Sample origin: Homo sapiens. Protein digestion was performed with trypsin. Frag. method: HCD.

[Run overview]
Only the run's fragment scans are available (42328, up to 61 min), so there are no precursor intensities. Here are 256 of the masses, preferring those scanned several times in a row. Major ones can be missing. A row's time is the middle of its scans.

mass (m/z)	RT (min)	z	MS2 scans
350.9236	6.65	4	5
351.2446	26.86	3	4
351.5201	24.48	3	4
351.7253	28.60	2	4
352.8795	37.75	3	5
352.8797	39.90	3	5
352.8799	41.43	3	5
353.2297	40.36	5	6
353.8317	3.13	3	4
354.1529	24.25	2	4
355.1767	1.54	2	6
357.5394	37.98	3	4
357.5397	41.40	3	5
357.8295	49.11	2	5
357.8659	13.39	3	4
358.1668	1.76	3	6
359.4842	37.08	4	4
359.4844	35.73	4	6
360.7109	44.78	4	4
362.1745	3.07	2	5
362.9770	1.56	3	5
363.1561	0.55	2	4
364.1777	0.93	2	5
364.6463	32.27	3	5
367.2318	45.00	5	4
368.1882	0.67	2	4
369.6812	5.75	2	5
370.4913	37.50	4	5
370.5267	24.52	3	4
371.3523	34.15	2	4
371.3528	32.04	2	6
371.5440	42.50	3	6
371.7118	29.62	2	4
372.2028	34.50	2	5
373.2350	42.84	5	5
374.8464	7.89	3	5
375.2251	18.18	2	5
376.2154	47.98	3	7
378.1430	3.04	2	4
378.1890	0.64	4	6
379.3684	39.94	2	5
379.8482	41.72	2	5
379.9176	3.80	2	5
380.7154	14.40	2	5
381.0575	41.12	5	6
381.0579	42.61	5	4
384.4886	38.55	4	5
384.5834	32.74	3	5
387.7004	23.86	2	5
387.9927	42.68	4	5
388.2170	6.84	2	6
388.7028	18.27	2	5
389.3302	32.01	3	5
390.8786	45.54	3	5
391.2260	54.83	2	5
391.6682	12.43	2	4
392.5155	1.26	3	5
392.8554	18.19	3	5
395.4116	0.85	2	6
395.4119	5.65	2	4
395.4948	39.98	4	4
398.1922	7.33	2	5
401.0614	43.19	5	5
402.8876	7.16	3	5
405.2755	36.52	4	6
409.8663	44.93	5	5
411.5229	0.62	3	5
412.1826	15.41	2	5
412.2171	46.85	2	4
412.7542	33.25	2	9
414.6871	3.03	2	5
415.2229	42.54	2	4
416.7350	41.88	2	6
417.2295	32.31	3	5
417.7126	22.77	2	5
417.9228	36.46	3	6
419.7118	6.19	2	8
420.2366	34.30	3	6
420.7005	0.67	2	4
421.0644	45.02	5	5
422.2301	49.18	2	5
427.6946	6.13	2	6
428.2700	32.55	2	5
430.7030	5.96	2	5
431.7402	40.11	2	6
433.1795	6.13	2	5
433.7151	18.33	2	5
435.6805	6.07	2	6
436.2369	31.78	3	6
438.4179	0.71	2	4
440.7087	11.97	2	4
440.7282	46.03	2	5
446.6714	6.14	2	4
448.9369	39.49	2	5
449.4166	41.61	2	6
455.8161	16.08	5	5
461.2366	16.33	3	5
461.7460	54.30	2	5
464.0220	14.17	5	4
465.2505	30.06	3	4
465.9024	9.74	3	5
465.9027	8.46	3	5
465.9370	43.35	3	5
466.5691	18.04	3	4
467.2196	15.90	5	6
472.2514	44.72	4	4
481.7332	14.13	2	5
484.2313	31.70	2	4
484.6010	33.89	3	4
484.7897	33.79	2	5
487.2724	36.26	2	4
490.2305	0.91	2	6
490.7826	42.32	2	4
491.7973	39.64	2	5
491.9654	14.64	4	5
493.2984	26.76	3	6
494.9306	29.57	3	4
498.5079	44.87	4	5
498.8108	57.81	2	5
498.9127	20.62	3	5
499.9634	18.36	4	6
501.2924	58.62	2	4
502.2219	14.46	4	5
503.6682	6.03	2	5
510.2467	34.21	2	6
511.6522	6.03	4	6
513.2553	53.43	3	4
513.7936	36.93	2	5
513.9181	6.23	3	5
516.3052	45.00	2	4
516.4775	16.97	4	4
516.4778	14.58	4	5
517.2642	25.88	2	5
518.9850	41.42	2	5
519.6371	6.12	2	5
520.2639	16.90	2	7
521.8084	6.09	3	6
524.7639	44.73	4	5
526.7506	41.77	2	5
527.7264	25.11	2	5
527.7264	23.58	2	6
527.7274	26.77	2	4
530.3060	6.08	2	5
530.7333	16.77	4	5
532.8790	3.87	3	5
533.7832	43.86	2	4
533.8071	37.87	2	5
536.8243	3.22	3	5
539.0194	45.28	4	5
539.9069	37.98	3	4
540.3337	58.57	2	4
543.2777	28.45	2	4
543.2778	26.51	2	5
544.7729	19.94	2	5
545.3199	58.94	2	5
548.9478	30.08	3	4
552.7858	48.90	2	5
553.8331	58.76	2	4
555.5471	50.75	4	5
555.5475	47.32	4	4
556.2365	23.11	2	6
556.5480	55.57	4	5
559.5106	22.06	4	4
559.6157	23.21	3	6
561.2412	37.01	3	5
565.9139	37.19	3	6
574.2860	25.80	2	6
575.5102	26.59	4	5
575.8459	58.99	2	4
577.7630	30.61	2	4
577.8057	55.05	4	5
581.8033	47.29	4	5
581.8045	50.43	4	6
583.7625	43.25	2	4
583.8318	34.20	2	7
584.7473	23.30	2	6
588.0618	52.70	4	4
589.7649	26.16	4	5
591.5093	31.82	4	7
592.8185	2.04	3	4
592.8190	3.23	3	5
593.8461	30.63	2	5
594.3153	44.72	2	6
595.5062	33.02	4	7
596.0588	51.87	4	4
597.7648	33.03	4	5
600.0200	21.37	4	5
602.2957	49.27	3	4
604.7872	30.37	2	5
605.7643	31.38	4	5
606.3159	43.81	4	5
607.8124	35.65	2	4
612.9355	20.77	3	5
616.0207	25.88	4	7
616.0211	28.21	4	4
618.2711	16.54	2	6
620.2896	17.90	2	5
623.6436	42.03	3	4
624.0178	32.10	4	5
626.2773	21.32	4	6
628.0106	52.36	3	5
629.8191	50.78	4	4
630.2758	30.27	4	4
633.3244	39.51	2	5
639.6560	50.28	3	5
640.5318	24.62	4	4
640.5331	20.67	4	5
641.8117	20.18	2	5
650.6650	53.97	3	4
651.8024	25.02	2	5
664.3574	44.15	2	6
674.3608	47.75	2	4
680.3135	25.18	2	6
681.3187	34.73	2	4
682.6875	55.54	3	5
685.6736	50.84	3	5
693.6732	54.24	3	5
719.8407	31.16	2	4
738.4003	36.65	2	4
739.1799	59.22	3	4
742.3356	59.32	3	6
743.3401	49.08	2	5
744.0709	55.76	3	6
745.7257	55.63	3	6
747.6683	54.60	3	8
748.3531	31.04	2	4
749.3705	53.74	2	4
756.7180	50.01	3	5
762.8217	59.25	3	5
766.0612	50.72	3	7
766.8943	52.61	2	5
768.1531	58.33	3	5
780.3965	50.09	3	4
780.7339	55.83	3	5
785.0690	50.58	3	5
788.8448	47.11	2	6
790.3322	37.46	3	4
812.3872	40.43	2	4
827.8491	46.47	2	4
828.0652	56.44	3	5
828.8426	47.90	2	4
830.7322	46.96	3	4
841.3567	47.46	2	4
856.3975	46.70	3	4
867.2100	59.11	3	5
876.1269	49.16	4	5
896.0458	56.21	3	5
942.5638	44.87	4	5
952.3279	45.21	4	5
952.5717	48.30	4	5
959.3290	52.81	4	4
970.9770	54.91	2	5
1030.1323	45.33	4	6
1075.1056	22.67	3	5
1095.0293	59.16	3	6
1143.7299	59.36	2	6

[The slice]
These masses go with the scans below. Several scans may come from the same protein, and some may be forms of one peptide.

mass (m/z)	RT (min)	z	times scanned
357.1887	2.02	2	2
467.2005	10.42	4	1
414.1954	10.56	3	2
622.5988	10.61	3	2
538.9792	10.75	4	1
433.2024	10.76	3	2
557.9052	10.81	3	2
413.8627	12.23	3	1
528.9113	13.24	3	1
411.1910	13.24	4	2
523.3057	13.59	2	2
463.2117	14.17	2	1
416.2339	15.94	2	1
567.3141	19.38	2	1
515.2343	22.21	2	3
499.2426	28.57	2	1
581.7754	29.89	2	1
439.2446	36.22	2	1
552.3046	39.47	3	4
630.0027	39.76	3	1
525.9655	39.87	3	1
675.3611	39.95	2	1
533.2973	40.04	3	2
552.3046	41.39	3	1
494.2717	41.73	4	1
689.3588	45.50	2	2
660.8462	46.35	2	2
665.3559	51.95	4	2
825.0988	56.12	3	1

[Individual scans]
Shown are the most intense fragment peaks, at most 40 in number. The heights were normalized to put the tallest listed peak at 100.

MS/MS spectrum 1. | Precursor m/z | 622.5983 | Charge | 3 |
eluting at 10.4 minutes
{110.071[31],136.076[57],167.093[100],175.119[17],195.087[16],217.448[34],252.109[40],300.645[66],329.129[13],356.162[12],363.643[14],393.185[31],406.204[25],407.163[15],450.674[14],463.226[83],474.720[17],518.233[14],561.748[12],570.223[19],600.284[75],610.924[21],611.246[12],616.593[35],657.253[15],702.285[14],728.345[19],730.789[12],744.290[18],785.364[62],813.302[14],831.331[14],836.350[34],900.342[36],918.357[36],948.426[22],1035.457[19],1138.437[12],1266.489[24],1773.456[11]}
Identified fragments: 167.093 -> a1, 463.226 -> y5, 600.284 -> y6, 300.645 -> y6²⁺, 785.364 -> y8, 136.076 -> Y immonium, 252.109 -> b2, 918.357 -> b10, 900.342 -> b10-H2O, 616.593 -> precursor-H2O³⁺, 836.350 -> y18²⁺, 393.185 -> y8²⁺, 110.071 -> H immonium, 406.204 -> y4, 1266.489 -> b13, 948.426 -> y9, 570.223 -> b6, 728.345 -> y7, 1035.457 -> y10, 744.290 -> b8, 175.119 -> y1, 474.720 -> y9²⁺, 195.087 -> internal HG, 407.163 -> b9-H2O²⁺, 657.253 -> b7, 518.233 -> y10²⁺, 363.643 -> b8-H2O²⁺, 702.285 -> b14²⁺, 831.331 -> b9, 450.674 -> b10-H2O²⁺, 813.302 -> b9-H2O, 329.129 -> b7²⁺, 1138.437 -> b12, 730.789 -> b15²⁺, 356.162 -> y7-NH3²⁺, 561.748 -> y11²⁺
Peptide: H[Carbamidomethyl]GSSSGSSSSYGQHGSGSR
ID confidence: likely, 65%
Also possible: [Carbamidomethyl]-HGSSSGSSSSYGQHGSGSR (unlikely, 20%)
From: Hornerin (HRNR, Q86YZ3), a common contaminant

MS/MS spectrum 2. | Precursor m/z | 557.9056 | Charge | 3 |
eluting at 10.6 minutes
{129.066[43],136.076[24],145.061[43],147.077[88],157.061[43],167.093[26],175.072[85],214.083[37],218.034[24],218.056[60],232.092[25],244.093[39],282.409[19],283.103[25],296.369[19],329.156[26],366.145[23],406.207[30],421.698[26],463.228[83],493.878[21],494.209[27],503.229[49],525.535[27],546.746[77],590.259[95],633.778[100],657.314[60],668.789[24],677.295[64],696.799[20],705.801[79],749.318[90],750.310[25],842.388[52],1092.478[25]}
Identified fragments: 633.778 -> y12²⁺, 590.259 -> y11²⁺, 749.318 -> y15²⁺, 147.077 -> a2, 175.072 -> b2, 463.228 -> y5, 705.801 -> y14²⁺, 546.746 -> y10²⁺, 677.295 -> y13²⁺, 657.314 -> y6, 842.388 -> y8, 503.229 -> y9²⁺, 157.061 -> b2-H2O, 145.061 -> internal SG, 244.093 -> b3-H2O, 214.083 -> internal SSG-H2O, 406.207 -> y4, 329.156 -> y6²⁺, 421.698 -> y8²⁺, 232.092 -> internal SSG, 1092.478 -> y10, 668.789 -> y13-NH3²⁺, 136.076 -> Y immonium, 696.799 -> y14-H2O²⁺
Peptide: SSSGSSSSYGQH[Carbamidomethyl]GSGSR
ID confidence: probable, 90%
From: Hornerin (HRNR, Q86YZ3), a common contaminant

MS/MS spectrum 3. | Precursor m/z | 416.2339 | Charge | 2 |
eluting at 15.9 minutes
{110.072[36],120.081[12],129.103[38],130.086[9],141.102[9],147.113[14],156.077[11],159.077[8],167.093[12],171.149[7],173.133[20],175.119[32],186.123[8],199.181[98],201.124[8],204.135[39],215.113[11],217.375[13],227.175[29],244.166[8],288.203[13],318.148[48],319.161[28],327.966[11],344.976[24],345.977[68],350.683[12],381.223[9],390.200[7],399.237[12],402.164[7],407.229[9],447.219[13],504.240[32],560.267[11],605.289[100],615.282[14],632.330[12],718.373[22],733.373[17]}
Identified fragments: 605.289 -> y6, 199.181 -> a2, 129.103 -> y1-H2O, 504.240 -> y5, 227.175 -> b2, 319.161 -> y2, 718.373 -> y7, 147.113 -> y1, 447.219 -> y4, 350.683 -> y7-H2O²⁺, 407.229 -> precursor-H2O²⁺, 130.086 -> y1-NH3, 159.077 -> internal TG, 390.200 -> y3
Peptide: ILTGGAD[Carbamidomethyl]K
ID confidence: likely, 75%
Also possible: another sequence or form (unlikely, 25%)
From: Pre-mRNA-processing factor 19 (PRPF19, Q9UMS4), if the peptide is right

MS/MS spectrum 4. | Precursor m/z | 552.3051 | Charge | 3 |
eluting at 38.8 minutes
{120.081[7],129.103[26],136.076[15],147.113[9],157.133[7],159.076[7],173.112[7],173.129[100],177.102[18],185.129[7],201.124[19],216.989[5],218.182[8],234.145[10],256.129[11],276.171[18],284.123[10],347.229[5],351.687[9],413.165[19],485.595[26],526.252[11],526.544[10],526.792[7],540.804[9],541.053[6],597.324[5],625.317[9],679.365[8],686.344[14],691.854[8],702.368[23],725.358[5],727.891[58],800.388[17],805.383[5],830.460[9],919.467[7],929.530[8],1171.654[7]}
Identified fragments: 173.129 -> a2, 727.891 -> y12²⁺, 129.103 -> y1-H2O, 485.595 -> y12³⁺, 702.368 -> y6, 413.165 -> internal PE[Carbamidomethyl]E, 201.124 -> b2, 526.252 -> internal PE[Carbamidomethyl]EL, 256.129 -> internal PE[Carbamidomethyl]-CO, 234.145 -> y2, 284.123 -> internal PE[Carbamidomethyl], 625.317 -> internal PE[Carbamidomethyl]ELV, 830.460 -> y7, 351.687 -> y6²⁺, 147.113 -> y1, 929.530 -> y8, 679.365 -> y11²⁺, 1171.654 -> y10, 347.229 -> y3
Peptide: TVPE[Carbamidomethyl]ELVKPEELSK
ID confidence: likely, 65%
Also possible: TVPEE[Carbamidomethyl]LVKPEELSK (unlikely, 10%); another sequence or form (unlikely, 25%)
From: Pre-mRNA-processing factor 19 (PRPF19, Q9UMS4), if the peptide is right

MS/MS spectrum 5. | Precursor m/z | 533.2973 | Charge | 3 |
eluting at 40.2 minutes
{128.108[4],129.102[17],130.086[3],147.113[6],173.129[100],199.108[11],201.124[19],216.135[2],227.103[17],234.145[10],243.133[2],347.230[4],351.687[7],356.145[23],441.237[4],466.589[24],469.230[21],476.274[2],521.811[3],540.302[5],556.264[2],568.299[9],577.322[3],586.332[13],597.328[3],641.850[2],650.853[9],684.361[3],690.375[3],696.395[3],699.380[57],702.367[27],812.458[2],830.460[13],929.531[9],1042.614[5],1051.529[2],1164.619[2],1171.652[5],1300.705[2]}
Identified fragments: 173.129 -> a2, 699.380 -> y12²⁺, 702.367 -> y6, 466.589 -> y12³⁺, 356.145 -> internal PEE, 469.230 -> internal PEEL, 201.124 -> b2, 129.102 -> y1-H2O, 227.103 -> internal PE, 830.460 -> y7, 586.332 -> y10²⁺, 199.108 -> internal PE-CO, 234.145 -> y2, 568.299 -> internal PEELV, 929.531 -> y8, 650.853 -> y11²⁺, 351.687 -> y6²⁺, 147.113 -> y1, 1171.652 -> y10, 1042.614 -> y9, 347.230 -> y3, 577.322 -> y10-H2O²⁺, 684.361 -> y6-H2O, 696.395 -> internal PEELVK, 130.086 -> y1-NH3, 690.375 -> y12-H2O²⁺, 521.811 -> y9²⁺, 1300.705 -> y11, 476.274 -> y4, 216.135 -> y2-H2O, 641.850 -> y11-H2O²⁺, 556.264 -> b5, 243.133 -> internal EL, 812.458 -> y7-H2O
Peptide: TVPEELVKPEELSK
ID confidence: confident, 99%
From: Pre-mRNA-processing factor 19 (PRPF19, Q9UMS4)

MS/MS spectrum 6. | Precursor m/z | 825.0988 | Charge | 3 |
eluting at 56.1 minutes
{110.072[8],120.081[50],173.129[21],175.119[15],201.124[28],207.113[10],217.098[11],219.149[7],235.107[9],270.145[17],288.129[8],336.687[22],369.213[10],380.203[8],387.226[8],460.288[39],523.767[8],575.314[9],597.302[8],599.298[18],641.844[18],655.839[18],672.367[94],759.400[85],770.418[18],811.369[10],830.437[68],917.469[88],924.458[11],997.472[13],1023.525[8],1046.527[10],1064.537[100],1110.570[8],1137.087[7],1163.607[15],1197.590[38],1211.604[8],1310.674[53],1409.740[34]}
Identified fragments: 1064.537 -> y10, 672.367 -> y6, 917.469 -> y9, 759.400 -> y7, 830.437 -> y8, 1310.674 -> b12, 120.081 -> F immonium, 460.288 -> y4, 1197.590 -> b11, 1409.740 -> b13, 201.124 -> b2, 336.687 -> y6²⁺, 173.129 -> a2, 770.418 -> b7, 599.298 -> b11²⁺, 655.839 -> b12²⁺, 270.145 -> b3-H2O, 175.119 -> y1, 1163.607 -> y11, 217.098 -> internal FS-H2O, 1046.527 -> y10-H2O, 207.113 -> internal FS-CO, 369.213 -> b4-H2O, 575.314 -> y5, 235.107 -> internal FS, 380.203 -> y7²⁺, 387.226 -> b4, 523.767 -> y10-H2O²⁺, 110.072 -> H immonium, 1137.087 -> y21²⁺
Peptide: VTSVVFHPSQDLVFSASPDATIR
ID confidence: confident, 99%
From: Pre-mRNA-processing factor 19 (PRPF19, Q9UMS4)

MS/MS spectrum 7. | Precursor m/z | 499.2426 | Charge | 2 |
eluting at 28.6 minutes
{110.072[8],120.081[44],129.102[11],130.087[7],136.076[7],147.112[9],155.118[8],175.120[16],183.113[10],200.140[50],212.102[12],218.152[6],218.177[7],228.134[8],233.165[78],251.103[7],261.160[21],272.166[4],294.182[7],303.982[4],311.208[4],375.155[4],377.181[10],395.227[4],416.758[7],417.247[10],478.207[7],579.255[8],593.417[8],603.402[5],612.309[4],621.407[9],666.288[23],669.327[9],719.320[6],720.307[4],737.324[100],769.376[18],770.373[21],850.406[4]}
Identified fragments: 737.324 -> y7, 233.165 -> a2, 120.081 -> F immonium, 666.288 -> y6, 261.160 -> b2, 175.120 -> y1, 579.255 -> y5, 478.207 -> y4, 719.320 -> y7-H2O, 850.406 -> y8
Peptide: FIASTGMDR
ID confidence: confident, 99%
From: Pre-mRNA-processing factor 19 (PRPF19, Q9UMS4)

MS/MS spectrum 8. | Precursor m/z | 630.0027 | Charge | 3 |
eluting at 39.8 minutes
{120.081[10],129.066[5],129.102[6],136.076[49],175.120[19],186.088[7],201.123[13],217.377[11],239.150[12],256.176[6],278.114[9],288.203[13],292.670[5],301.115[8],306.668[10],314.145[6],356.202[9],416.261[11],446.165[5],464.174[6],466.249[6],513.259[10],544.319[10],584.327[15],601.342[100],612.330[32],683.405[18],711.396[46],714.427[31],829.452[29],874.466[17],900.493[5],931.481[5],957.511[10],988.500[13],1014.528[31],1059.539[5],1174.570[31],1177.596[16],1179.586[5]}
Identified fragments: 601.342 -> y5, 136.076 -> Y immonium, 711.396 -> b6, 612.330 -> b5, 1174.570 -> b11, 1014.528 -> y10, 714.427 -> y6, 829.452 -> y7, 175.120 -> y1, 683.405 -> a6, 874.466 -> b7, 1177.596 -> y11, 288.203 -> y2, 988.500 -> b9, 239.150 -> b2-NH3, 416.261 -> y3, 544.319 -> y4, 957.511 -> y9, 513.259 -> b4, 306.668 -> b5²⁺, 120.081 -> b2-NH3²⁺, 356.202 -> b6²⁺, 278.114 -> internal YGG, 301.115 -> internal GGAD, 186.088 -> internal GQ, 256.176 -> b2, 314.145 -> internal GQQ, 466.249 -> b8²⁺, 129.066 -> internal GA, 931.481 -> b8, 900.493 -> y8, 1059.539 -> b10
Peptide: VRPC[Carbamidomethyl]VVYGGADIGQQIR
ID confidence: confident, 99%
From: ATP-dependent RNA helicase DDX3X (DDX3X, O00571) (or a close relative)

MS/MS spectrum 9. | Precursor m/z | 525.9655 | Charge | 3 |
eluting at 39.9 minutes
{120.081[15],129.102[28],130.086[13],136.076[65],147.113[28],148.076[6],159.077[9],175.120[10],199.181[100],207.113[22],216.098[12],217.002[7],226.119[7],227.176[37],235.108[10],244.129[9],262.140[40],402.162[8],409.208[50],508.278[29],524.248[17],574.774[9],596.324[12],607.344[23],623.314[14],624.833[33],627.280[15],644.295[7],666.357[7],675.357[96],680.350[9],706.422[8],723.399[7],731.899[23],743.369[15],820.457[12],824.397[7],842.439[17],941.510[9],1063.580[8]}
Identified fragments: 199.181 -> a2, 675.357 -> y13²⁺, 409.208 -> y3, 262.140 -> y2, 227.176 -> b2, 624.833 -> y12²⁺, 508.278 -> y4, 129.102 -> y1-H2O, 147.113 -> y1, 731.899 -> y14²⁺, 607.344 -> y5, 120.081 -> F immonium, 130.086 -> y1-NH3, 820.457 -> y7, 596.324 -> y11²⁺, 216.098 -> internal TGG, 244.129 -> y2-H2O, 159.077 -> internal TG, 1063.580 -> y9, 666.357 -> y13-H2O²⁺
Peptide: ILTGGADKNVVVFDK
ID confidence: confident, 99%
From: Pre-mRNA-processing factor 19 (PRPF19, Q9UMS4)

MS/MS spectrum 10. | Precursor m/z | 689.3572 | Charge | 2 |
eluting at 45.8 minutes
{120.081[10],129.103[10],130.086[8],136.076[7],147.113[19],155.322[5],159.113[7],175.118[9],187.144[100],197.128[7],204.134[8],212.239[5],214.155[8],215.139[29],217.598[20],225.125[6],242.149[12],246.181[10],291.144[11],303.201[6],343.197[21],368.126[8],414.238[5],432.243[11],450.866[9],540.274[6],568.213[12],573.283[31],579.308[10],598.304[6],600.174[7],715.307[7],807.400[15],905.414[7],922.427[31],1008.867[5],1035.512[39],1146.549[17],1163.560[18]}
Identified fragments: 187.144 -> a2, 1035.512 -> y8, 573.283 -> y9-H2O²⁺, 922.427 -> y7, 215.139 -> b2, 343.197 -> b3, 147.113 -> y1, 1163.560 -> y9, 1146.549 -> y9-NH3, 807.400 -> y6, 242.149 -> internal LQ, 432.243 -> y3, 246.181 -> y2, 579.308 -> y4, 120.081 -> F immonium, 129.103 -> y1-H2O, 130.086 -> y1-NH3, 214.155 -> internal LQ-CO, 197.128 -> b2-H2O, 414.238 -> y3-H2O
Peptide: TLQLDNNFE[Carbamidomethyl]VK
ID confidence: likely, 75%
Also possible: another sequence or form (unlikely, 25%)
From: Pre-mRNA-processing factor 19 (PRPF19, Q9UMS4), if the peptide is right

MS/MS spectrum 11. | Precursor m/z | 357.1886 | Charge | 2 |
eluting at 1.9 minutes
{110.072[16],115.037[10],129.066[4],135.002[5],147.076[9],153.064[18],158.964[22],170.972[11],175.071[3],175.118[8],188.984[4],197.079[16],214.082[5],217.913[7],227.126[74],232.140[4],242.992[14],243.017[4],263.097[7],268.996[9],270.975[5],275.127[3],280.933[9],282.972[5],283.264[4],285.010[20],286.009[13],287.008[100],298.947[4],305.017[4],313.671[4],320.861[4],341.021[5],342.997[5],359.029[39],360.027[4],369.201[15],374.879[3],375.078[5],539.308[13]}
Identified fragments: 110.072 -> H immonium, 369.201 -> y3, 539.308 -> y5, 147.076 -> a2, 175.118 -> y1, 214.082 -> b3-H2O, 313.671 -> y6²⁺, 175.071 -> b2
Peptide: SSGLGHR
ID confidence: likely, 65%
Also possible: another sequence or form (unlikely, 35%)
From: Hornerin (HRNR, Q86YZ3), a common contaminant, if the peptide is right

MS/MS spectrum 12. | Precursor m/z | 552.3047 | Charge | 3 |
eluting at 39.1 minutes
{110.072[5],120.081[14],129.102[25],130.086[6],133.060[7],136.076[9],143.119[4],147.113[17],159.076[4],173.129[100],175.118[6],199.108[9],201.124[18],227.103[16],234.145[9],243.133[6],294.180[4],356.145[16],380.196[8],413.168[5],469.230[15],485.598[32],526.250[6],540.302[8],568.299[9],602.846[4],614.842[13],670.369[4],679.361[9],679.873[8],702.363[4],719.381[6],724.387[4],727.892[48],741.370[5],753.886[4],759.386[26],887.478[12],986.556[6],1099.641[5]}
Identified fragments: 173.129 -> a2, 727.892 -> y12²⁺, 485.598 -> y12³⁺, 759.386 -> y6, 129.102 -> y1-H2O, 201.124 -> b2, 147.113 -> y1, 356.145 -> internal PEE, 227.103 -> internal PE, 469.230 -> internal PEEL, 614.842 -> y10²⁺, 887.478 -> y7, 679.361 -> y11²⁺, 234.145 -> y2, 568.299 -> internal PEELV, 199.108 -> internal PE-CO, 380.196 -> y6²⁺, 986.556 -> y8, 130.086 -> y1-NH3, 243.133 -> internal EL, 526.250 -> internal PE[Carbamidomethyl]EL, 719.381 -> y12-NH3²⁺, 413.168 -> internal PE[Carbamidomethyl]E, 1099.641 -> y9, 741.370 -> y6-H2O, 670.369 -> y11-H2O²⁺, 702.363 -> b12-H2O²⁺
Peptide: TVPEELVKPE[Carbamidomethyl]ELSK
ID confidence: unlikely, 35%
Also possible: TVPEELVKPEE[Carbamidomethyl]LSK (unlikely, 35%); another sequence or form (unlikely, 30%)
From: Pre-mRNA-processing factor 19 (PRPF19, Q9UMS4), if the peptide is right

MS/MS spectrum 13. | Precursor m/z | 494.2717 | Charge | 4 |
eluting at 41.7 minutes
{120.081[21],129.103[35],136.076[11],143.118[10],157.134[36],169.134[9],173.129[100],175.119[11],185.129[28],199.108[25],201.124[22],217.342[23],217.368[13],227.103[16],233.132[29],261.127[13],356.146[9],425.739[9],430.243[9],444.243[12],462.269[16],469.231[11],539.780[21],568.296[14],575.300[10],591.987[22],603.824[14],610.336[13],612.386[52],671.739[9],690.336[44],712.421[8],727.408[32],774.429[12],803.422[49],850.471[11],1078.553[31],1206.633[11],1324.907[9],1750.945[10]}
Identified fragments: 173.129 -> a2, 1078.553 -> y8, 591.987 -> y14³⁺, 201.124 -> b2, 539.780 -> y8²⁺, 603.824 -> y9²⁺, 568.296 -> internal PEELV, 610.336 -> y4, 444.243 -> y14⁴⁺, 774.429 -> y12²⁺, 469.231 -> internal PEEL, 136.076 -> Y immonium, 175.119 -> y1, 1206.633 -> y9, 356.146 -> internal PEE
Peptide: TVPEELVKPEELSK[Carbamidomethyl]YR
ID confidence: unlikely, 35%
Also possible: another sequence or form (likely, 65%)
From: Pre-mRNA-processing factor 19 (PRPF19, Q9UMS4), if the peptide is right

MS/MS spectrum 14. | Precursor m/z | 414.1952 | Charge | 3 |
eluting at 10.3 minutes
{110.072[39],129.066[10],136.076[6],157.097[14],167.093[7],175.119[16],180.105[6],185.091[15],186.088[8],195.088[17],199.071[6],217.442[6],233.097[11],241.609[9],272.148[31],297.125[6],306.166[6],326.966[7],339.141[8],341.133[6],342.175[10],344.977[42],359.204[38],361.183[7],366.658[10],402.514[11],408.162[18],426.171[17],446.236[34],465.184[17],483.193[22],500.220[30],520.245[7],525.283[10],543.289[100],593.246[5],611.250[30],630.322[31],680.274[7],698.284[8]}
Identified fragments: 543.289 -> y5, 110.072 -> H immonium, 359.204 -> y3, 446.236 -> y4, 272.148 -> y5²⁺, 630.322 -> y6, 611.250 -> b7, 483.193 -> b6, 408.162 -> b5-H2O, 426.171 -> b5, 465.184 -> b6-H2O, 195.088 -> b2, 175.119 -> y1, 185.091 -> internal SP, 157.097 -> internal SP-CO, 233.097 -> b6-H2O²⁺, 525.283 -> y5-H2O, 342.175 -> y3-NH3, 339.141 -> b4, 698.284 -> b8, 186.088 -> internal GQ, 680.274 -> b8-H2O, 167.093 -> a2, 297.125 -> b7-H2O²⁺, 180.105 -> y3²⁺, 341.133 -> b8-NH3²⁺, 593.246 -> b7-H2O
Peptide: HGSGSGQSPSPSR
ID confidence: confident, 99%
From: Hornerin (HRNR, Q86YZ3), a common contaminant

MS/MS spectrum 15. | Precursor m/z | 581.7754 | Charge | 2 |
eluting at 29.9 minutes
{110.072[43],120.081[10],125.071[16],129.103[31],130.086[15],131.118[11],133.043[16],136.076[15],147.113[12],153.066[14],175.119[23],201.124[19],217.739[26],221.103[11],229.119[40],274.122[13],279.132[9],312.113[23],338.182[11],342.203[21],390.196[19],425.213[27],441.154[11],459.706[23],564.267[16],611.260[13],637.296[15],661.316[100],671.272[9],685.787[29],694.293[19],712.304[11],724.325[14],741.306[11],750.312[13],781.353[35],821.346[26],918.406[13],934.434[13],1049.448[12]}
Identified fragments: 661.316 -> y6, 229.119 -> b2, 129.103 -> y1-H2O, 821.346 -> y7, 342.203 -> b3, 201.124 -> a2, 133.043 -> C(cam) immonium, 564.267 -> y5, 130.086 -> y1-NH3, 934.434 -> y8, 274.122 -> y5-NH3²⁺, 1049.448 -> y9, 147.113 -> y1
Peptide: LDLC[Carbamidomethyl]PSDTNK
ID confidence: confident, 99%
From: Pre-mRNA-processing factor 19 (PRPF19, Q9UMS4)

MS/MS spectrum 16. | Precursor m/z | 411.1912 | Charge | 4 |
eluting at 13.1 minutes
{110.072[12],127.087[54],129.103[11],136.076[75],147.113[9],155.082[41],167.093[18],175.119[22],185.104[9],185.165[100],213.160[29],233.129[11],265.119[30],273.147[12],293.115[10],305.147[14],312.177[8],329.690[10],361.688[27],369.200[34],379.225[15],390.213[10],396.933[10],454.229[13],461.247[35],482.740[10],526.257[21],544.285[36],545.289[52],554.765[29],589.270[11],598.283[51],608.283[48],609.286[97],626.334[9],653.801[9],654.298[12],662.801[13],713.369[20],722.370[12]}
Identified fragments: 136.076 -> Y immonium, 127.087 -> a2, 598.283 -> y12²⁺, 155.082 -> b2, 369.200 -> y3, 265.119 -> internal YE-CO, 554.765 -> y11²⁺, 175.119 -> y1, 526.257 -> y10²⁺, 713.369 -> y7, 662.801 -> y13²⁺, 454.229 -> y8²⁺, 110.072 -> H immonium, 654.298 -> y13-H2O²⁺ M+1, 233.129 -> y4-NH3²⁺, 293.115 -> internal YE, 482.740 -> y9²⁺, 396.933 -> y15⁴⁺, 185.104 -> y3²⁺, 626.334 -> y6, 653.801 -> y13-H2O²⁺, 312.177 -> y2
Peptide: GPYESGSGH[Carbamidomethyl]SSGLGHR
ID confidence: probable, 90%
From: Hornerin (HRNR, Q86YZ3), a common contaminant

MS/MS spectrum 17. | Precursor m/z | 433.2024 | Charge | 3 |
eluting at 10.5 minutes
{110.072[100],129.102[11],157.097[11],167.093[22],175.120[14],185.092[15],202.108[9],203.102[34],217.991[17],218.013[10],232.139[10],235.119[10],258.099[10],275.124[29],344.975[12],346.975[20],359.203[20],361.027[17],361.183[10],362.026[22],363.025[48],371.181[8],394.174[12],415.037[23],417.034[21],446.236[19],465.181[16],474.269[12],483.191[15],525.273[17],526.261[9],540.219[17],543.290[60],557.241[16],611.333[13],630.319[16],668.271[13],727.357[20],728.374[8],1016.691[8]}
Identified fragments: 110.072 -> H immonium, 543.290 -> y5, 167.093 -> a1, 359.203 -> y3, 446.236 -> y4, 540.219 -> b6, 525.273 -> y5-H2O, 630.319 -> y6, 465.181 -> b5-H2O, 185.092 -> internal SP, 483.191 -> b5, 175.120 -> y1, 668.271 -> b7, 157.097 -> internal SP-CO, 526.261 -> y5-NH3, 371.181 -> y7-NH3²⁺
Peptide: [Carbamidomethyl]-HGSGSGQSPSPSR
ID confidence: possible, 40%
Also possible: H[Carbamidomethyl]GSGSGQSPSPSR (unlikely, 30%); another sequence or form (unlikely, 30%)
From: Hornerin (HRNR, Q86YZ3), a common contaminant, if the peptide is right

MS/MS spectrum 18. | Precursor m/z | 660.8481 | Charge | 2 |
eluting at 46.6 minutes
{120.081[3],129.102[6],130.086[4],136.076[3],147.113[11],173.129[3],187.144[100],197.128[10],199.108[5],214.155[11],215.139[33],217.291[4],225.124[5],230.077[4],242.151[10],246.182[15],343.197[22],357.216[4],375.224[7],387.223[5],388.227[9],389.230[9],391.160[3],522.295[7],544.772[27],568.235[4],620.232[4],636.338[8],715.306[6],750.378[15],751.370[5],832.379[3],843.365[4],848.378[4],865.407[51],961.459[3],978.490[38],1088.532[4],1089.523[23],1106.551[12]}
Identified fragments: 187.144 -> a2, 865.407 -> y7, 978.490 -> y8, 215.139 -> b2, 544.772 -> y9-H2O²⁺, 1089.523 -> y9-NH3, 343.197 -> b3, 750.378 -> y6, 246.182 -> y2, 1106.551 -> y9, 214.155 -> internal LQ-CO, 147.113 -> y1, 242.151 -> internal LQ, 197.128 -> b2-H2O, 636.338 -> y5, 375.224 -> y3, 522.295 -> y4, 129.102 -> y1-H2O, 1088.532 -> y9-H2O, 848.378 -> y7-NH3, 130.086 -> y1-NH3, 230.077 -> internal DN, 357.216 -> y3-H2O, 961.459 -> y8-NH3, 120.081 -> F immonium, 391.160 -> internal NFE
Peptide: TLQLDNNFEVK
ID confidence: confident, 99%
From: Pre-mRNA-processing factor 19 (PRPF19, Q9UMS4)

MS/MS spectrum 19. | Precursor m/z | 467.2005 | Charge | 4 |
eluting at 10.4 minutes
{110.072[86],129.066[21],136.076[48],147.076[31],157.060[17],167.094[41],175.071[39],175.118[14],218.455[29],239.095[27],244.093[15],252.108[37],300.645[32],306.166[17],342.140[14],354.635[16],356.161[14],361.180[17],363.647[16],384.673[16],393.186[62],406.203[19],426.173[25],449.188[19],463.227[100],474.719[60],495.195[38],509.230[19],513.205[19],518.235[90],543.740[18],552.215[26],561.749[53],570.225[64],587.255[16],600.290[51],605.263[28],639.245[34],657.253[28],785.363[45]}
Identified fragments: 463.227 -> y5, 518.235 -> y10²⁺, 110.072 -> H immonium, 570.225 -> b6, 393.186 -> y8²⁺, 474.719 -> y9²⁺, 561.749 -> y11²⁺, 600.290 -> y6, 136.076 -> Y immonium, 785.363 -> y8, 167.094 -> a1, 175.071 -> internal SS, 495.195 -> b5-H2O, 252.108 -> b2, 639.245 -> b7-H2O, 300.645 -> y6²⁺, 147.076 -> internal SS-CO, 657.253 -> b7, 605.263 -> y12²⁺, 552.215 -> b6-H2O, 426.173 -> b4, 513.205 -> b5, 509.230 -> y10-H2O²⁺, 406.203 -> y4, 157.060 -> internal SS-H2O, 384.673 -> y8-NH3²⁺, 363.647 -> b8-H2O²⁺, 175.118 -> y1, 356.161 -> y7-NH3²⁺
Peptide: H[Carbamidomethyl]GSSSGSSSSYGQHGSGSR
ID confidence: possible, 50%
Also possible: [Carbamidomethyl]-HGSSSGSSSSYGQHGSGSR (unlikely, 20%); another sequence or form (unlikely, 30%)
From: Hornerin (HRNR, Q86YZ3), a common contaminant, if the peptide is right

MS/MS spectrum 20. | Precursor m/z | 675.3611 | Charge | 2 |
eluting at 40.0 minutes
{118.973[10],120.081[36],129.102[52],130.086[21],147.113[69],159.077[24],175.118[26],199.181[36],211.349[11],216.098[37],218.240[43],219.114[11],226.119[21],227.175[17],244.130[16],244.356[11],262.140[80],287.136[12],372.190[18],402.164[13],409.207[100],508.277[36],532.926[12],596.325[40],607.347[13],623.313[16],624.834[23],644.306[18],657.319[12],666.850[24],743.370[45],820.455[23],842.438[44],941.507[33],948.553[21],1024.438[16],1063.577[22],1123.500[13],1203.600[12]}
Against scan 9, this peptide measures about 226.17 Da lighter. Shared peaks include scan 9's y2, y3, y4, y5, y7, y9, y11²⁺ and y12²⁺.
Identified fragments: 409.207 -> y3, 262.140 -> y2, 147.113 -> y1, 129.102 -> y1-H2O, 743.370 -> b8, 842.438 -> b9, 596.325 -> y11²⁺, 216.098 -> b3, 508.277 -> y4, 120.081 -> F immonium, 941.507 -> b10, 159.077 -> b2, 666.850 -> precursor-NH3²⁺, 820.455 -> y7, 624.834 -> y12²⁺, 1063.577 -> y9, 130.086 -> y1-NH3, 948.553 -> y8, 372.190 -> b8²⁺, 644.306 -> b7, 244.130 -> y2-H2O, 607.347 -> y5, 402.164 -> b5, 1203.600 -> b12, 287.136 -> b4
Peptide: TGGADKNVVVFDK
ID confidence: confident, 99%
From: Pre-mRNA-processing factor 19 (PRPF19, Q9UMS4)

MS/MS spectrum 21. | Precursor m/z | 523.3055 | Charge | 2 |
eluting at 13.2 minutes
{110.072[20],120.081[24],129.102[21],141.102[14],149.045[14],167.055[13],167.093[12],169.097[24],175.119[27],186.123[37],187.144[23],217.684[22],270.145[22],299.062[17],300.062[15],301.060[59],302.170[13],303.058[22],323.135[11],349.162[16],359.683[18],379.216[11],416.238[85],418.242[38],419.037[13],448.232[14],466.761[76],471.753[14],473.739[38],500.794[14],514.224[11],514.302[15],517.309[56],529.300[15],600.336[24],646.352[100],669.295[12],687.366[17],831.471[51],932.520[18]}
Identified fragments: 646.352 -> y6, 416.238 -> y7²⁺, 466.761 -> y8²⁺, 517.309 -> y5, 831.471 -> y7, 418.242 -> y4, 175.119 -> y1, 187.144 -> a2, 932.520 -> y8, 514.302 -> precursor-H2O²⁺, 529.300 -> b4
Peptide: LTK[Carbamidomethyl]EVTAAR
ID confidence: likely, 75%
Also possible: another sequence or form (unlikely, 25%)
From: Pre-mRNA-processing factor 19 (PRPF19, Q9UMS4), if the peptide is right

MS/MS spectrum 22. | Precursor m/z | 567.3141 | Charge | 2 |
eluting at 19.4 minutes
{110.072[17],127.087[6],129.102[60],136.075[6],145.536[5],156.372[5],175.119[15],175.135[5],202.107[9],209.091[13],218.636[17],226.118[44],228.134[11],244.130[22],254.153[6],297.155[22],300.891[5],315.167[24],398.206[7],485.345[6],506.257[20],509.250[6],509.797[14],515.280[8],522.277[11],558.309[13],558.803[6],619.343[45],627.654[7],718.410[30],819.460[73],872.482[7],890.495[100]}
Identified fragments: 890.495 -> y8, 819.460 -> y7, 619.343 -> y5, 226.118 -> b2-H2O, 718.410 -> y6, 315.167 -> b3, 244.130 -> b2, 297.155 -> b3-H2O, 506.257 -> y4, 175.119 -> y1, 509.797 -> y9²⁺, 558.309 -> precursor-H2O²⁺, 515.280 -> b5, 872.482 -> y8-H2O, 398.206 -> b4-H2O, 558.803 -> precursor-NH3²⁺
Peptide: DKATVLTTER
ID confidence: confident, 99%
From: Pre-mRNA-processing factor 19 (PRPF19, Q9UMS4)

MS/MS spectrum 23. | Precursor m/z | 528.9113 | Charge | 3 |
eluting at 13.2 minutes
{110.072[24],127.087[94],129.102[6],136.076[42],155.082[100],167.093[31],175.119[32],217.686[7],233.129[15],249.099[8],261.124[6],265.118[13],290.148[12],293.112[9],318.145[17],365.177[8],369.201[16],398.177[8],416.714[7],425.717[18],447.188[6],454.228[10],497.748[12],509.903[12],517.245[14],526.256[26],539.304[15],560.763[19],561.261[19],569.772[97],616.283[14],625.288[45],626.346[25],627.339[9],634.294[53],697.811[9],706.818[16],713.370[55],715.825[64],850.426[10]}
Relative to scan 16, the neutral mass is about 57.02 Da lighter. Recurring here: scan 16's b2, y1, y3 and y7. Moved by the same mass, divided by the ion's charge: that scan's y8²⁺ to 425.717, y9²⁺ to 454.228, y10²⁺ to 497.748, y11²⁺ to 526.256, y12²⁺ to 569.772.
Identified fragments: 155.082 -> b2, 569.772 -> y12²⁺, 127.087 -> a2, 715.825 -> y14²⁺, 713.370 -> y7, 634.294 -> y13²⁺, 625.288 -> y13-H2O²⁺, 136.076 -> Y immonium, 175.119 -> y1, 526.256 -> y11²⁺, 110.072 -> H immonium, 561.261 -> y12-NH3²⁺, 560.763 -> y12-H2O²⁺, 425.717 -> y8²⁺, 318.145 -> b3, 706.818 -> y14-H2O²⁺, 369.201 -> y3, 233.129 -> internal PY-CO, 539.304 -> y5, 265.118 -> internal YE-CO, 509.903 -> y15³⁺, 497.748 -> y10²⁺, 290.148 -> a3, 454.228 -> y9²⁺, 850.426 -> y8, 293.112 -> internal YE, 416.714 -> y8-H2O²⁺, 261.124 -> internal PY, 447.188 -> b4
Peptide: GPYESGSGHSSGLGHR
ID confidence: confident, 99%
From: Hornerin (HRNR, Q86YZ3), a common contaminant

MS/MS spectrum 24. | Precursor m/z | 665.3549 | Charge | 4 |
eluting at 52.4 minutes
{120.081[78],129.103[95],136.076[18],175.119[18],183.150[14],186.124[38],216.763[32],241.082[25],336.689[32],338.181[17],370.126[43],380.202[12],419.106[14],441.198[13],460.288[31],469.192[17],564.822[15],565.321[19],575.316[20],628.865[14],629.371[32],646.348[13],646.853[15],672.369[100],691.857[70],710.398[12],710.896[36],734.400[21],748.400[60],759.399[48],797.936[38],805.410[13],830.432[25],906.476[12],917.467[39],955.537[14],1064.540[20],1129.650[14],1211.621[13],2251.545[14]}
Identified fragments: 672.369 -> y6, 120.081 -> F immonium, 691.857 -> b12²⁺, 748.400 -> b13²⁺, 759.399 -> y7, 917.467 -> y9, 797.936 -> b14²⁺, 186.124 -> y3-H2O²⁺, 336.689 -> y6²⁺, 460.288 -> y4, 830.432 -> y8, 575.316 -> y5, 1064.540 -> y10, 175.119 -> y1, 955.537 -> b8, 906.476 -> b16-NH3²⁺, 380.202 -> y7²⁺
Peptide: KVTSVVFH[Carbamidomethyl]PSQDLVFSASPDATIR
ID confidence: possible, 40%
Also possible: K[Carbamidomethyl]VTSVVFHPSQDLVFSASPDATIR (unlikely, 20%); [Carbamidomethyl]-KVTSVVFHPSQDLVFSASPDATIR (unlikely, 10%); another sequence or form (unlikely, 30%)
From: Pre-mRNA-processing factor 19 (PRPF19, Q9UMS4), if the peptide is right

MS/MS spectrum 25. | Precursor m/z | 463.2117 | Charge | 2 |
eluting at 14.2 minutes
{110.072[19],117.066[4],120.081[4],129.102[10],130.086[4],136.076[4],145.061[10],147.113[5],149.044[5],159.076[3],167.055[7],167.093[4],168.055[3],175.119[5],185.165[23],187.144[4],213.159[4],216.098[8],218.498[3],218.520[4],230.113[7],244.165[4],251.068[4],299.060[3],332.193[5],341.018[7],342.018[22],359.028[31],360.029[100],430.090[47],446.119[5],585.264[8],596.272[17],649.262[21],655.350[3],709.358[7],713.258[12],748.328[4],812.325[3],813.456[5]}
Identified fragments: 185.165 -> a2, 713.258 -> y5, 175.119 -> y1, 213.159 -> b2, 812.325 -> y6
Peptide: LVDMM[Dioxidation]ER
ID confidence: unlikely, 20%
Also possible: LVDM[Dioxidation]MER (unlikely, 15%); another sequence or form (likely, 65%)
From: ATP-dependent RNA helicase DDX3X (DDX3X, O00571) (or a close relative), if the peptide is right

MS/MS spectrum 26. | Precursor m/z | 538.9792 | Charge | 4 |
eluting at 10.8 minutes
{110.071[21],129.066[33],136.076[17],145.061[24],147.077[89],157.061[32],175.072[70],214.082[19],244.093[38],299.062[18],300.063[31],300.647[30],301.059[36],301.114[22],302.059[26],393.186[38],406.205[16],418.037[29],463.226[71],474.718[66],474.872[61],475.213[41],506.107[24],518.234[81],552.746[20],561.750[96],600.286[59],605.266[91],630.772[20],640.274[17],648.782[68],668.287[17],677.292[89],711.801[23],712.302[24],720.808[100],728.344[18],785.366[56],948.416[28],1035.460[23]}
Identified fragments: 720.808 -> y15²⁺, 561.750 -> y11²⁺, 605.266 -> y12²⁺, 147.077 -> internal SS-CO, 677.292 -> y14²⁺, 518.234 -> y10²⁺, 463.226 -> y5, 175.072 -> internal SS, 648.782 -> y13²⁺, 474.718 -> y9²⁺, 600.286 -> y6, 785.366 -> y8, 393.186 -> y8²⁺, 157.061 -> internal SS-H2O, 300.647 -> y6²⁺, 712.302 -> y15-NH3²⁺, 145.061 -> internal GS, 711.801 -> y15-H2O²⁺, 1035.460 -> y10, 110.071 -> H immonium, 552.746 -> y11-H2O²⁺, 728.344 -> y7, 136.076 -> Y immonium, 640.274 -> y13-NH3²⁺, 668.287 -> y14-H2O²⁺, 406.205 -> y4
Peptide: SEQHGSSSGSSSSYGQHGSGSR
ID confidence: confident, 99%
From: Hornerin (HRNR, Q86YZ3), a common contaminant

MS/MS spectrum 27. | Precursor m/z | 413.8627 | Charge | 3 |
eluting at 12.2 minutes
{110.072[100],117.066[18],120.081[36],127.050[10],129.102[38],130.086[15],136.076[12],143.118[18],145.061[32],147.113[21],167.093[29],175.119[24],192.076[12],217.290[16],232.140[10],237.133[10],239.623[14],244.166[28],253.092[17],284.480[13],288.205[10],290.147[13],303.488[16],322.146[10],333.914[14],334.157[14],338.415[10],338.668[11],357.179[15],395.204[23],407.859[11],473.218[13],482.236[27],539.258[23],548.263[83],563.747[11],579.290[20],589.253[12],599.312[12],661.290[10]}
Identified fragments: 548.263 -> y10²⁺, 145.061 -> b2, 482.236 -> y4, 175.119 -> y1, 395.204 -> y3, 539.258 -> y10-H2O²⁺, 579.290 -> y5, 117.066 -> a2, 290.147 -> y5²⁺, 136.076 -> Y immonium, 407.859 -> precursor-H2O³⁺, 127.050 -> b2-H2O, 322.146 -> b7-H2O²⁺, 232.140 -> y2, 661.290 -> b7
Peptide: GSGSRQ[Deamidated]SPSYGR
ID confidence: probable, 95%
From: Hornerin (HRNR, Q86YZ3), a common contaminant

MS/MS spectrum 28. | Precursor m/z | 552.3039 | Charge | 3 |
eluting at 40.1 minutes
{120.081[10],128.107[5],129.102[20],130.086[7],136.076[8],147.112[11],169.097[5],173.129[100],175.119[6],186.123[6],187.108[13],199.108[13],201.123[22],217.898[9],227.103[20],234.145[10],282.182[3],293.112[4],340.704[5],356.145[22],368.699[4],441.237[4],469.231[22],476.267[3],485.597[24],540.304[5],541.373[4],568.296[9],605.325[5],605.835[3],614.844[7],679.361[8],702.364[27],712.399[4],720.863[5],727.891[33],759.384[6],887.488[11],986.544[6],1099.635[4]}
Against scan 5, this peptide measures about 57.02 Da heavier. Shared peaks include scan 5's b2, y1, y2, y4 and y6. Shifted by that mass, divided by the ion's charge: that scan's y7 to 887.488, y8 to 986.544, y9 to 1099.635, y10²⁺ to 614.844, y11²⁺ to 679.361.
Identified fragments: 173.129 -> a2, 727.891 -> y12²⁺, 702.364 -> y6, 485.597 -> y12³⁺, 356.145 -> internal PEE, 201.123 -> b2, 469.231 -> internal PEEL, 129.102 -> y1-H2O, 227.103 -> internal PE, 199.108 -> internal PE-CO, 887.488 -> y7, 147.112 -> y1, 234.145 -> y2, 568.296 -> internal PEELV, 679.361 -> y11²⁺, 614.844 -> y10²⁺, 130.086 -> y1-NH3, 986.544 -> y8, 605.325 -> y5, 1099.635 -> y9, 605.835 -> y10-H2O²⁺, 476.267 -> y4
Peptide: TVPEELVK[Carbamidomethyl]PEELSK
ID confidence: likely, 65%
Also possible: TVPEELVKPE[Carbamidomethyl]ELSK (unlikely, 5%); another sequence or form (unlikely, 30%)
From: Pre-mRNA-processing factor 19 (PRPF19, Q9UMS4), if the peptide is right

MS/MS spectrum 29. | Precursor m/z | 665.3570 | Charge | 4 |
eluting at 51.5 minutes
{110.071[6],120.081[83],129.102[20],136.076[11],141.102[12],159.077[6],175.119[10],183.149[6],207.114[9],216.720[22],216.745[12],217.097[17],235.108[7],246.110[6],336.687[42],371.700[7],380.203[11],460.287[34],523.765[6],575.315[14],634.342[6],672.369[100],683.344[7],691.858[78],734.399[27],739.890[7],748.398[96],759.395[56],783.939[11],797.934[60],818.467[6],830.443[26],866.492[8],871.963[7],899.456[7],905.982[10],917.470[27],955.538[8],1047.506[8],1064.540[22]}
Identified fragments: 672.369 -> y6, 748.398 -> b13²⁺, 120.081 -> F immonium, 691.858 -> b12²⁺, 797.934 -> b14²⁺, 759.395 -> y7, 336.687 -> y6²⁺, 460.287 -> y4, 917.470 -> y9, 830.443 -> y8, 1064.540 -> y10, 217.097 -> internal FS-H2O, 575.315 -> y5, 380.203 -> y7²⁺, 175.119 -> y1, 905.982 -> b16-H2O²⁺, 207.114 -> internal FS-CO, 955.538 -> b8, 1047.506 -> y10-NH3, 235.108 -> internal FS, 899.456 -> y9-H2O, 683.344 -> b12-NH3²⁺, 739.890 -> b13-NH3²⁺, 523.765 -> y10-H2O²⁺, 634.342 -> b11²⁺, 159.077 -> internal SA, 110.071 -> H immonium, 246.110 -> internal SAS
Peptide: KVTSVVFH[Carbamidomethyl]PSQDLVFSASPDATIR
ID confidence: possible, 45%
Also possible: [Carbamidomethyl]-KVTSVVFHPSQDLVFSASPDATIR (unlikely, 5%); another sequence or form (possible, 50%)
From: Pre-mRNA-processing factor 19 (PRPF19, Q9UMS4), if the peptide is right

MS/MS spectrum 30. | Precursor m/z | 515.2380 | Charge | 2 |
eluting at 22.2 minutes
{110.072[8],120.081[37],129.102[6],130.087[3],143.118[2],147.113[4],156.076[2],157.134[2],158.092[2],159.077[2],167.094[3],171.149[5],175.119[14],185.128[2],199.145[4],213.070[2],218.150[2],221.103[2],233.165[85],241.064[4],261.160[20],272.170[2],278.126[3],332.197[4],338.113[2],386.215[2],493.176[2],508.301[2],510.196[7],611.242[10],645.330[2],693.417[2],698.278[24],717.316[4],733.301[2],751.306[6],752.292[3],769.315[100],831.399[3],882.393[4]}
Compared with scan 7, the neutral mass is about 31.99 Da heavier. The peaks in common include scan 7's b2 and y1. Moved by the same mass: that scan's y4 to 510.196, y5 to 611.242, y6 to 698.278, y7 to 769.315, y8 to 882.393.
Identified fragments: 769.315 -> y7, 233.165 -> a2, 120.081 -> F immonium, 698.278 -> y6, 261.160 -> b2, 175.119 -> y1, 611.242 -> y5, 510.196 -> y4, 751.306 -> y7-H2O, 882.393 -> y8, 332.197 -> b3, 752.292 -> y7-NH3, 185.128 -> internal IA, 157.134 -> internal IA-CO, 159.077 -> internal AS, 158.092 -> y1-NH3, 493.176 -> y4-NH3
Peptide: FIASTGM[Dioxidation]DR
ID confidence: probable, 85%
Also possible: another sequence or form (unlikely, 15%)
From: Pre-mRNA-processing factor 19 (PRPF19, Q9UMS4)

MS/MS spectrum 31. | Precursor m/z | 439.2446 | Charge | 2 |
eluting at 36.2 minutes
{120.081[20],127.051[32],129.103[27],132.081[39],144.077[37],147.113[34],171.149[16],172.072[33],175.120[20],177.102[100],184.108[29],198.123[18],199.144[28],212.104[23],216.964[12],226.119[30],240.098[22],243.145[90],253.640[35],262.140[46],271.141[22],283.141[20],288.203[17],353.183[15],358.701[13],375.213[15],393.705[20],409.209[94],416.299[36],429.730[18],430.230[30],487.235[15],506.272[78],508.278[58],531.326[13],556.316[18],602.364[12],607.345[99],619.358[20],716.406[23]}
Relative to scan 20, this peptide measures about 472.23 Da lighter. Recurring here: that scan's y1, y2, y3, y4 and y5. Moved by the same mass: scan 20's b7 to 172.072 (b1 here), b8 to 271.141 (b2 here).
Identified fragments: 607.345 -> y5, 409.209 -> y3, 243.145 -> a2, 508.278 -> y4, 262.140 -> y2, 144.077 -> a1, 147.113 -> y1, 172.072 -> b1, 199.144 -> internal VV, 129.103 -> y1-H2O, 271.141 -> b2, 120.081 -> F immonium, 171.149 -> internal VV-CO, 353.183 -> b3-NH3
Peptide: [Carbamidomethyl]-NVVVFDK
ID confidence: probable, 85%
Also possible: another sequence or form (unlikely, 15%)
From: Pre-mRNA-processing factor 19 (PRPF19, Q9UMS4) (or a close relative)

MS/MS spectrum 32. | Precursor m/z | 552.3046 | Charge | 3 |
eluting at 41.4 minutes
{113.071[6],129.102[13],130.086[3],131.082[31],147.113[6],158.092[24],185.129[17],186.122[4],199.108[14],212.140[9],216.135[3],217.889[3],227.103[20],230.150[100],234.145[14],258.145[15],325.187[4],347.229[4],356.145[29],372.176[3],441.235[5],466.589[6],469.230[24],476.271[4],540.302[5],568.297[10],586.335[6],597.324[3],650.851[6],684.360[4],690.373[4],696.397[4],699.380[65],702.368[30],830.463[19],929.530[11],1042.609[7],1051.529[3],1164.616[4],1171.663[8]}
Against scan 5, this peptide measures about 57.02 Da heavier. Recurring here: scan 5's y7, y8, y9, y10, y10²⁺, y11²⁺, y12²⁺ and y12³⁺. Moved by the same mass: that scan's b2 to 258.145.
Identified fragments: 230.150 -> a2, 699.380 -> y12²⁺, 131.082 -> a1, 702.368 -> y6, 356.145 -> internal PEE, 469.230 -> internal PEEL, 227.103 -> internal PE, 830.463 -> y7, 258.145 -> b2, 199.108 -> internal PE-CO, 234.145 -> y2, 129.102 -> y1-H2O, 929.530 -> y8, 568.297 -> internal PEELV, 1171.663 -> y10, 1042.609 -> y9, 650.851 -> y11²⁺, 586.335 -> y10²⁺, 147.113 -> y1, 466.589 -> y12³⁺, 684.360 -> y6-H2O, 347.229 -> y3, 696.397 -> internal PEELVK, 476.271 -> y4, 690.373 -> y12-H2O²⁺, 130.086 -> y1-NH3, 372.176 -> internal EEL, 216.135 -> y2-H2O
Peptide: [Carbamidomethyl]-TVPEELVKPEELSK
ID confidence: possible, 55%
Also possible: another sequence or form (possible, 45%)
From: Pre-mRNA-processing factor 19 (PRPF19, Q9UMS4), if the peptide is right

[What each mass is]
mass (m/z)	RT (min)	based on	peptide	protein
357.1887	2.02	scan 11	SSGLGHR (uncertain)	HRNR, a contaminant, if the peptide is right
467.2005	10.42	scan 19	H[Carbamidomethyl]GSSSGSSSSYGQHGSGSR (uncertain)	HRNR, a contaminant, if the peptide is right
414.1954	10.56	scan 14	HGSGSGQSPSPSR	HRNR, a contaminant
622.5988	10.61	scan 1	H[Carbamidomethyl]GSSSGSSSSYGQHGSGSR (site uncertain)	HRNR, a contaminant
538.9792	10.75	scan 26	SEQHGSSSGSSSSYGQHGSGSR	HRNR, a contaminant
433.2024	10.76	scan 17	[Carbamidomethyl]-HGSGSGQSPSPSR (only a guess)	HRNR, a contaminant, if the peptide is right
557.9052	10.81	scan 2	SSSGSSSSYGQH[Carbamidomethyl]GSGSR	HRNR, a contaminant
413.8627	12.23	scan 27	GSGSRQ[Deamidated]SPSYGR	HRNR, a contaminant
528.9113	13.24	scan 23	GPYESGSGHSSGLGHR	HRNR, a contaminant
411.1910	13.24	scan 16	GPYESGSGH[Carbamidomethyl]SSGLGHR	HRNR, a contaminant
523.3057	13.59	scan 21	LTK[Carbamidomethyl]EVTAAR (uncertain)	PRPF19, if the peptide is right
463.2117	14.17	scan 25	LVDMM[Dioxidation]ER (only a guess)	DDX3X (or a close relative), if the peptide is right
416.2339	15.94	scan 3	ILTGGAD[Carbamidomethyl]K (uncertain)	PRPF19, if the peptide is right
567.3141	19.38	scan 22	DKATVLTTER	PRPF19
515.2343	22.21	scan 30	FIASTGM[Dioxidation]DR	PRPF19
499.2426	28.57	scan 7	FIASTGMDR	PRPF19
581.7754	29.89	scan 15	LDLC[Carbamidomethyl]PSDTNK	PRPF19
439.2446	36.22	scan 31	[Carbamidomethyl]-NVVVFDK	PRPF19 (or a close relative)
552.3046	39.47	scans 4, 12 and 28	TVPEELVK[Carbamidomethyl]PEELSK (uncertain)	PRPF19, if the peptide is right
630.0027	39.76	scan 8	VRPC[Carbamidomethyl]VVYGGADIGQQIR	DDX3X (or a close relative)
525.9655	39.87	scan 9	ILTGGADKNVVVFDK	PRPF19
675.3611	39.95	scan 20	TGGADKNVVVFDK	PRPF19
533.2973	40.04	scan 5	TVPEELVKPEELSK	PRPF19
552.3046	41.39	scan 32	[Carbamidomethyl]-TVPEELVKPEELSK (uncertain)	PRPF19, if the peptide is right
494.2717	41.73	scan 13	TVPEELVKPEELSK[Carbamidomethyl]YR (only a guess)	PRPF19, if the peptide is right
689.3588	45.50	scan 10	TLQLDNNFE[Carbamidomethyl]VK (uncertain)	PRPF19, if the peptide is right
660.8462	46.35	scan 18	TLQLDNNFEVK	PRPF19
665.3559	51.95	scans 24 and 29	KVTSVVFH[Carbamidomethyl]PSQDLVFSASPDATIR (only a guess)	PRPF19, if the peptide is right
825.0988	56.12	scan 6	VTSVVFHPSQDLVFSASPDATIR	PRPF19

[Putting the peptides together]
- Scans 1, 2, 14, 16, 23, 26 and 27: 6 peptides of Hornerin (HRNR, Q86YZ3), a common contaminant. These scans cover residues 275-291, 533-545, 970-991, 1038-1053 and 1132-1143 of its 2850 residues. Scans 11, 17 and 19 may belong here too.
- Scans 5, 6, 7, 9, 15, 18, 20, 22, 30 and 31: 9 peptides of Pre-mRNA-processing factor 19 (PRPF19, Q9UMS4). These scans cover residues 178-187, 193-206, 227-251, 267-289, 429-439 and 489-497 of its 504 residues. 1 of the peptides could also come from a close relative. Scans 3, 4, 10, 12, 13, 21, 24, 28, 29 and 32 may belong here too.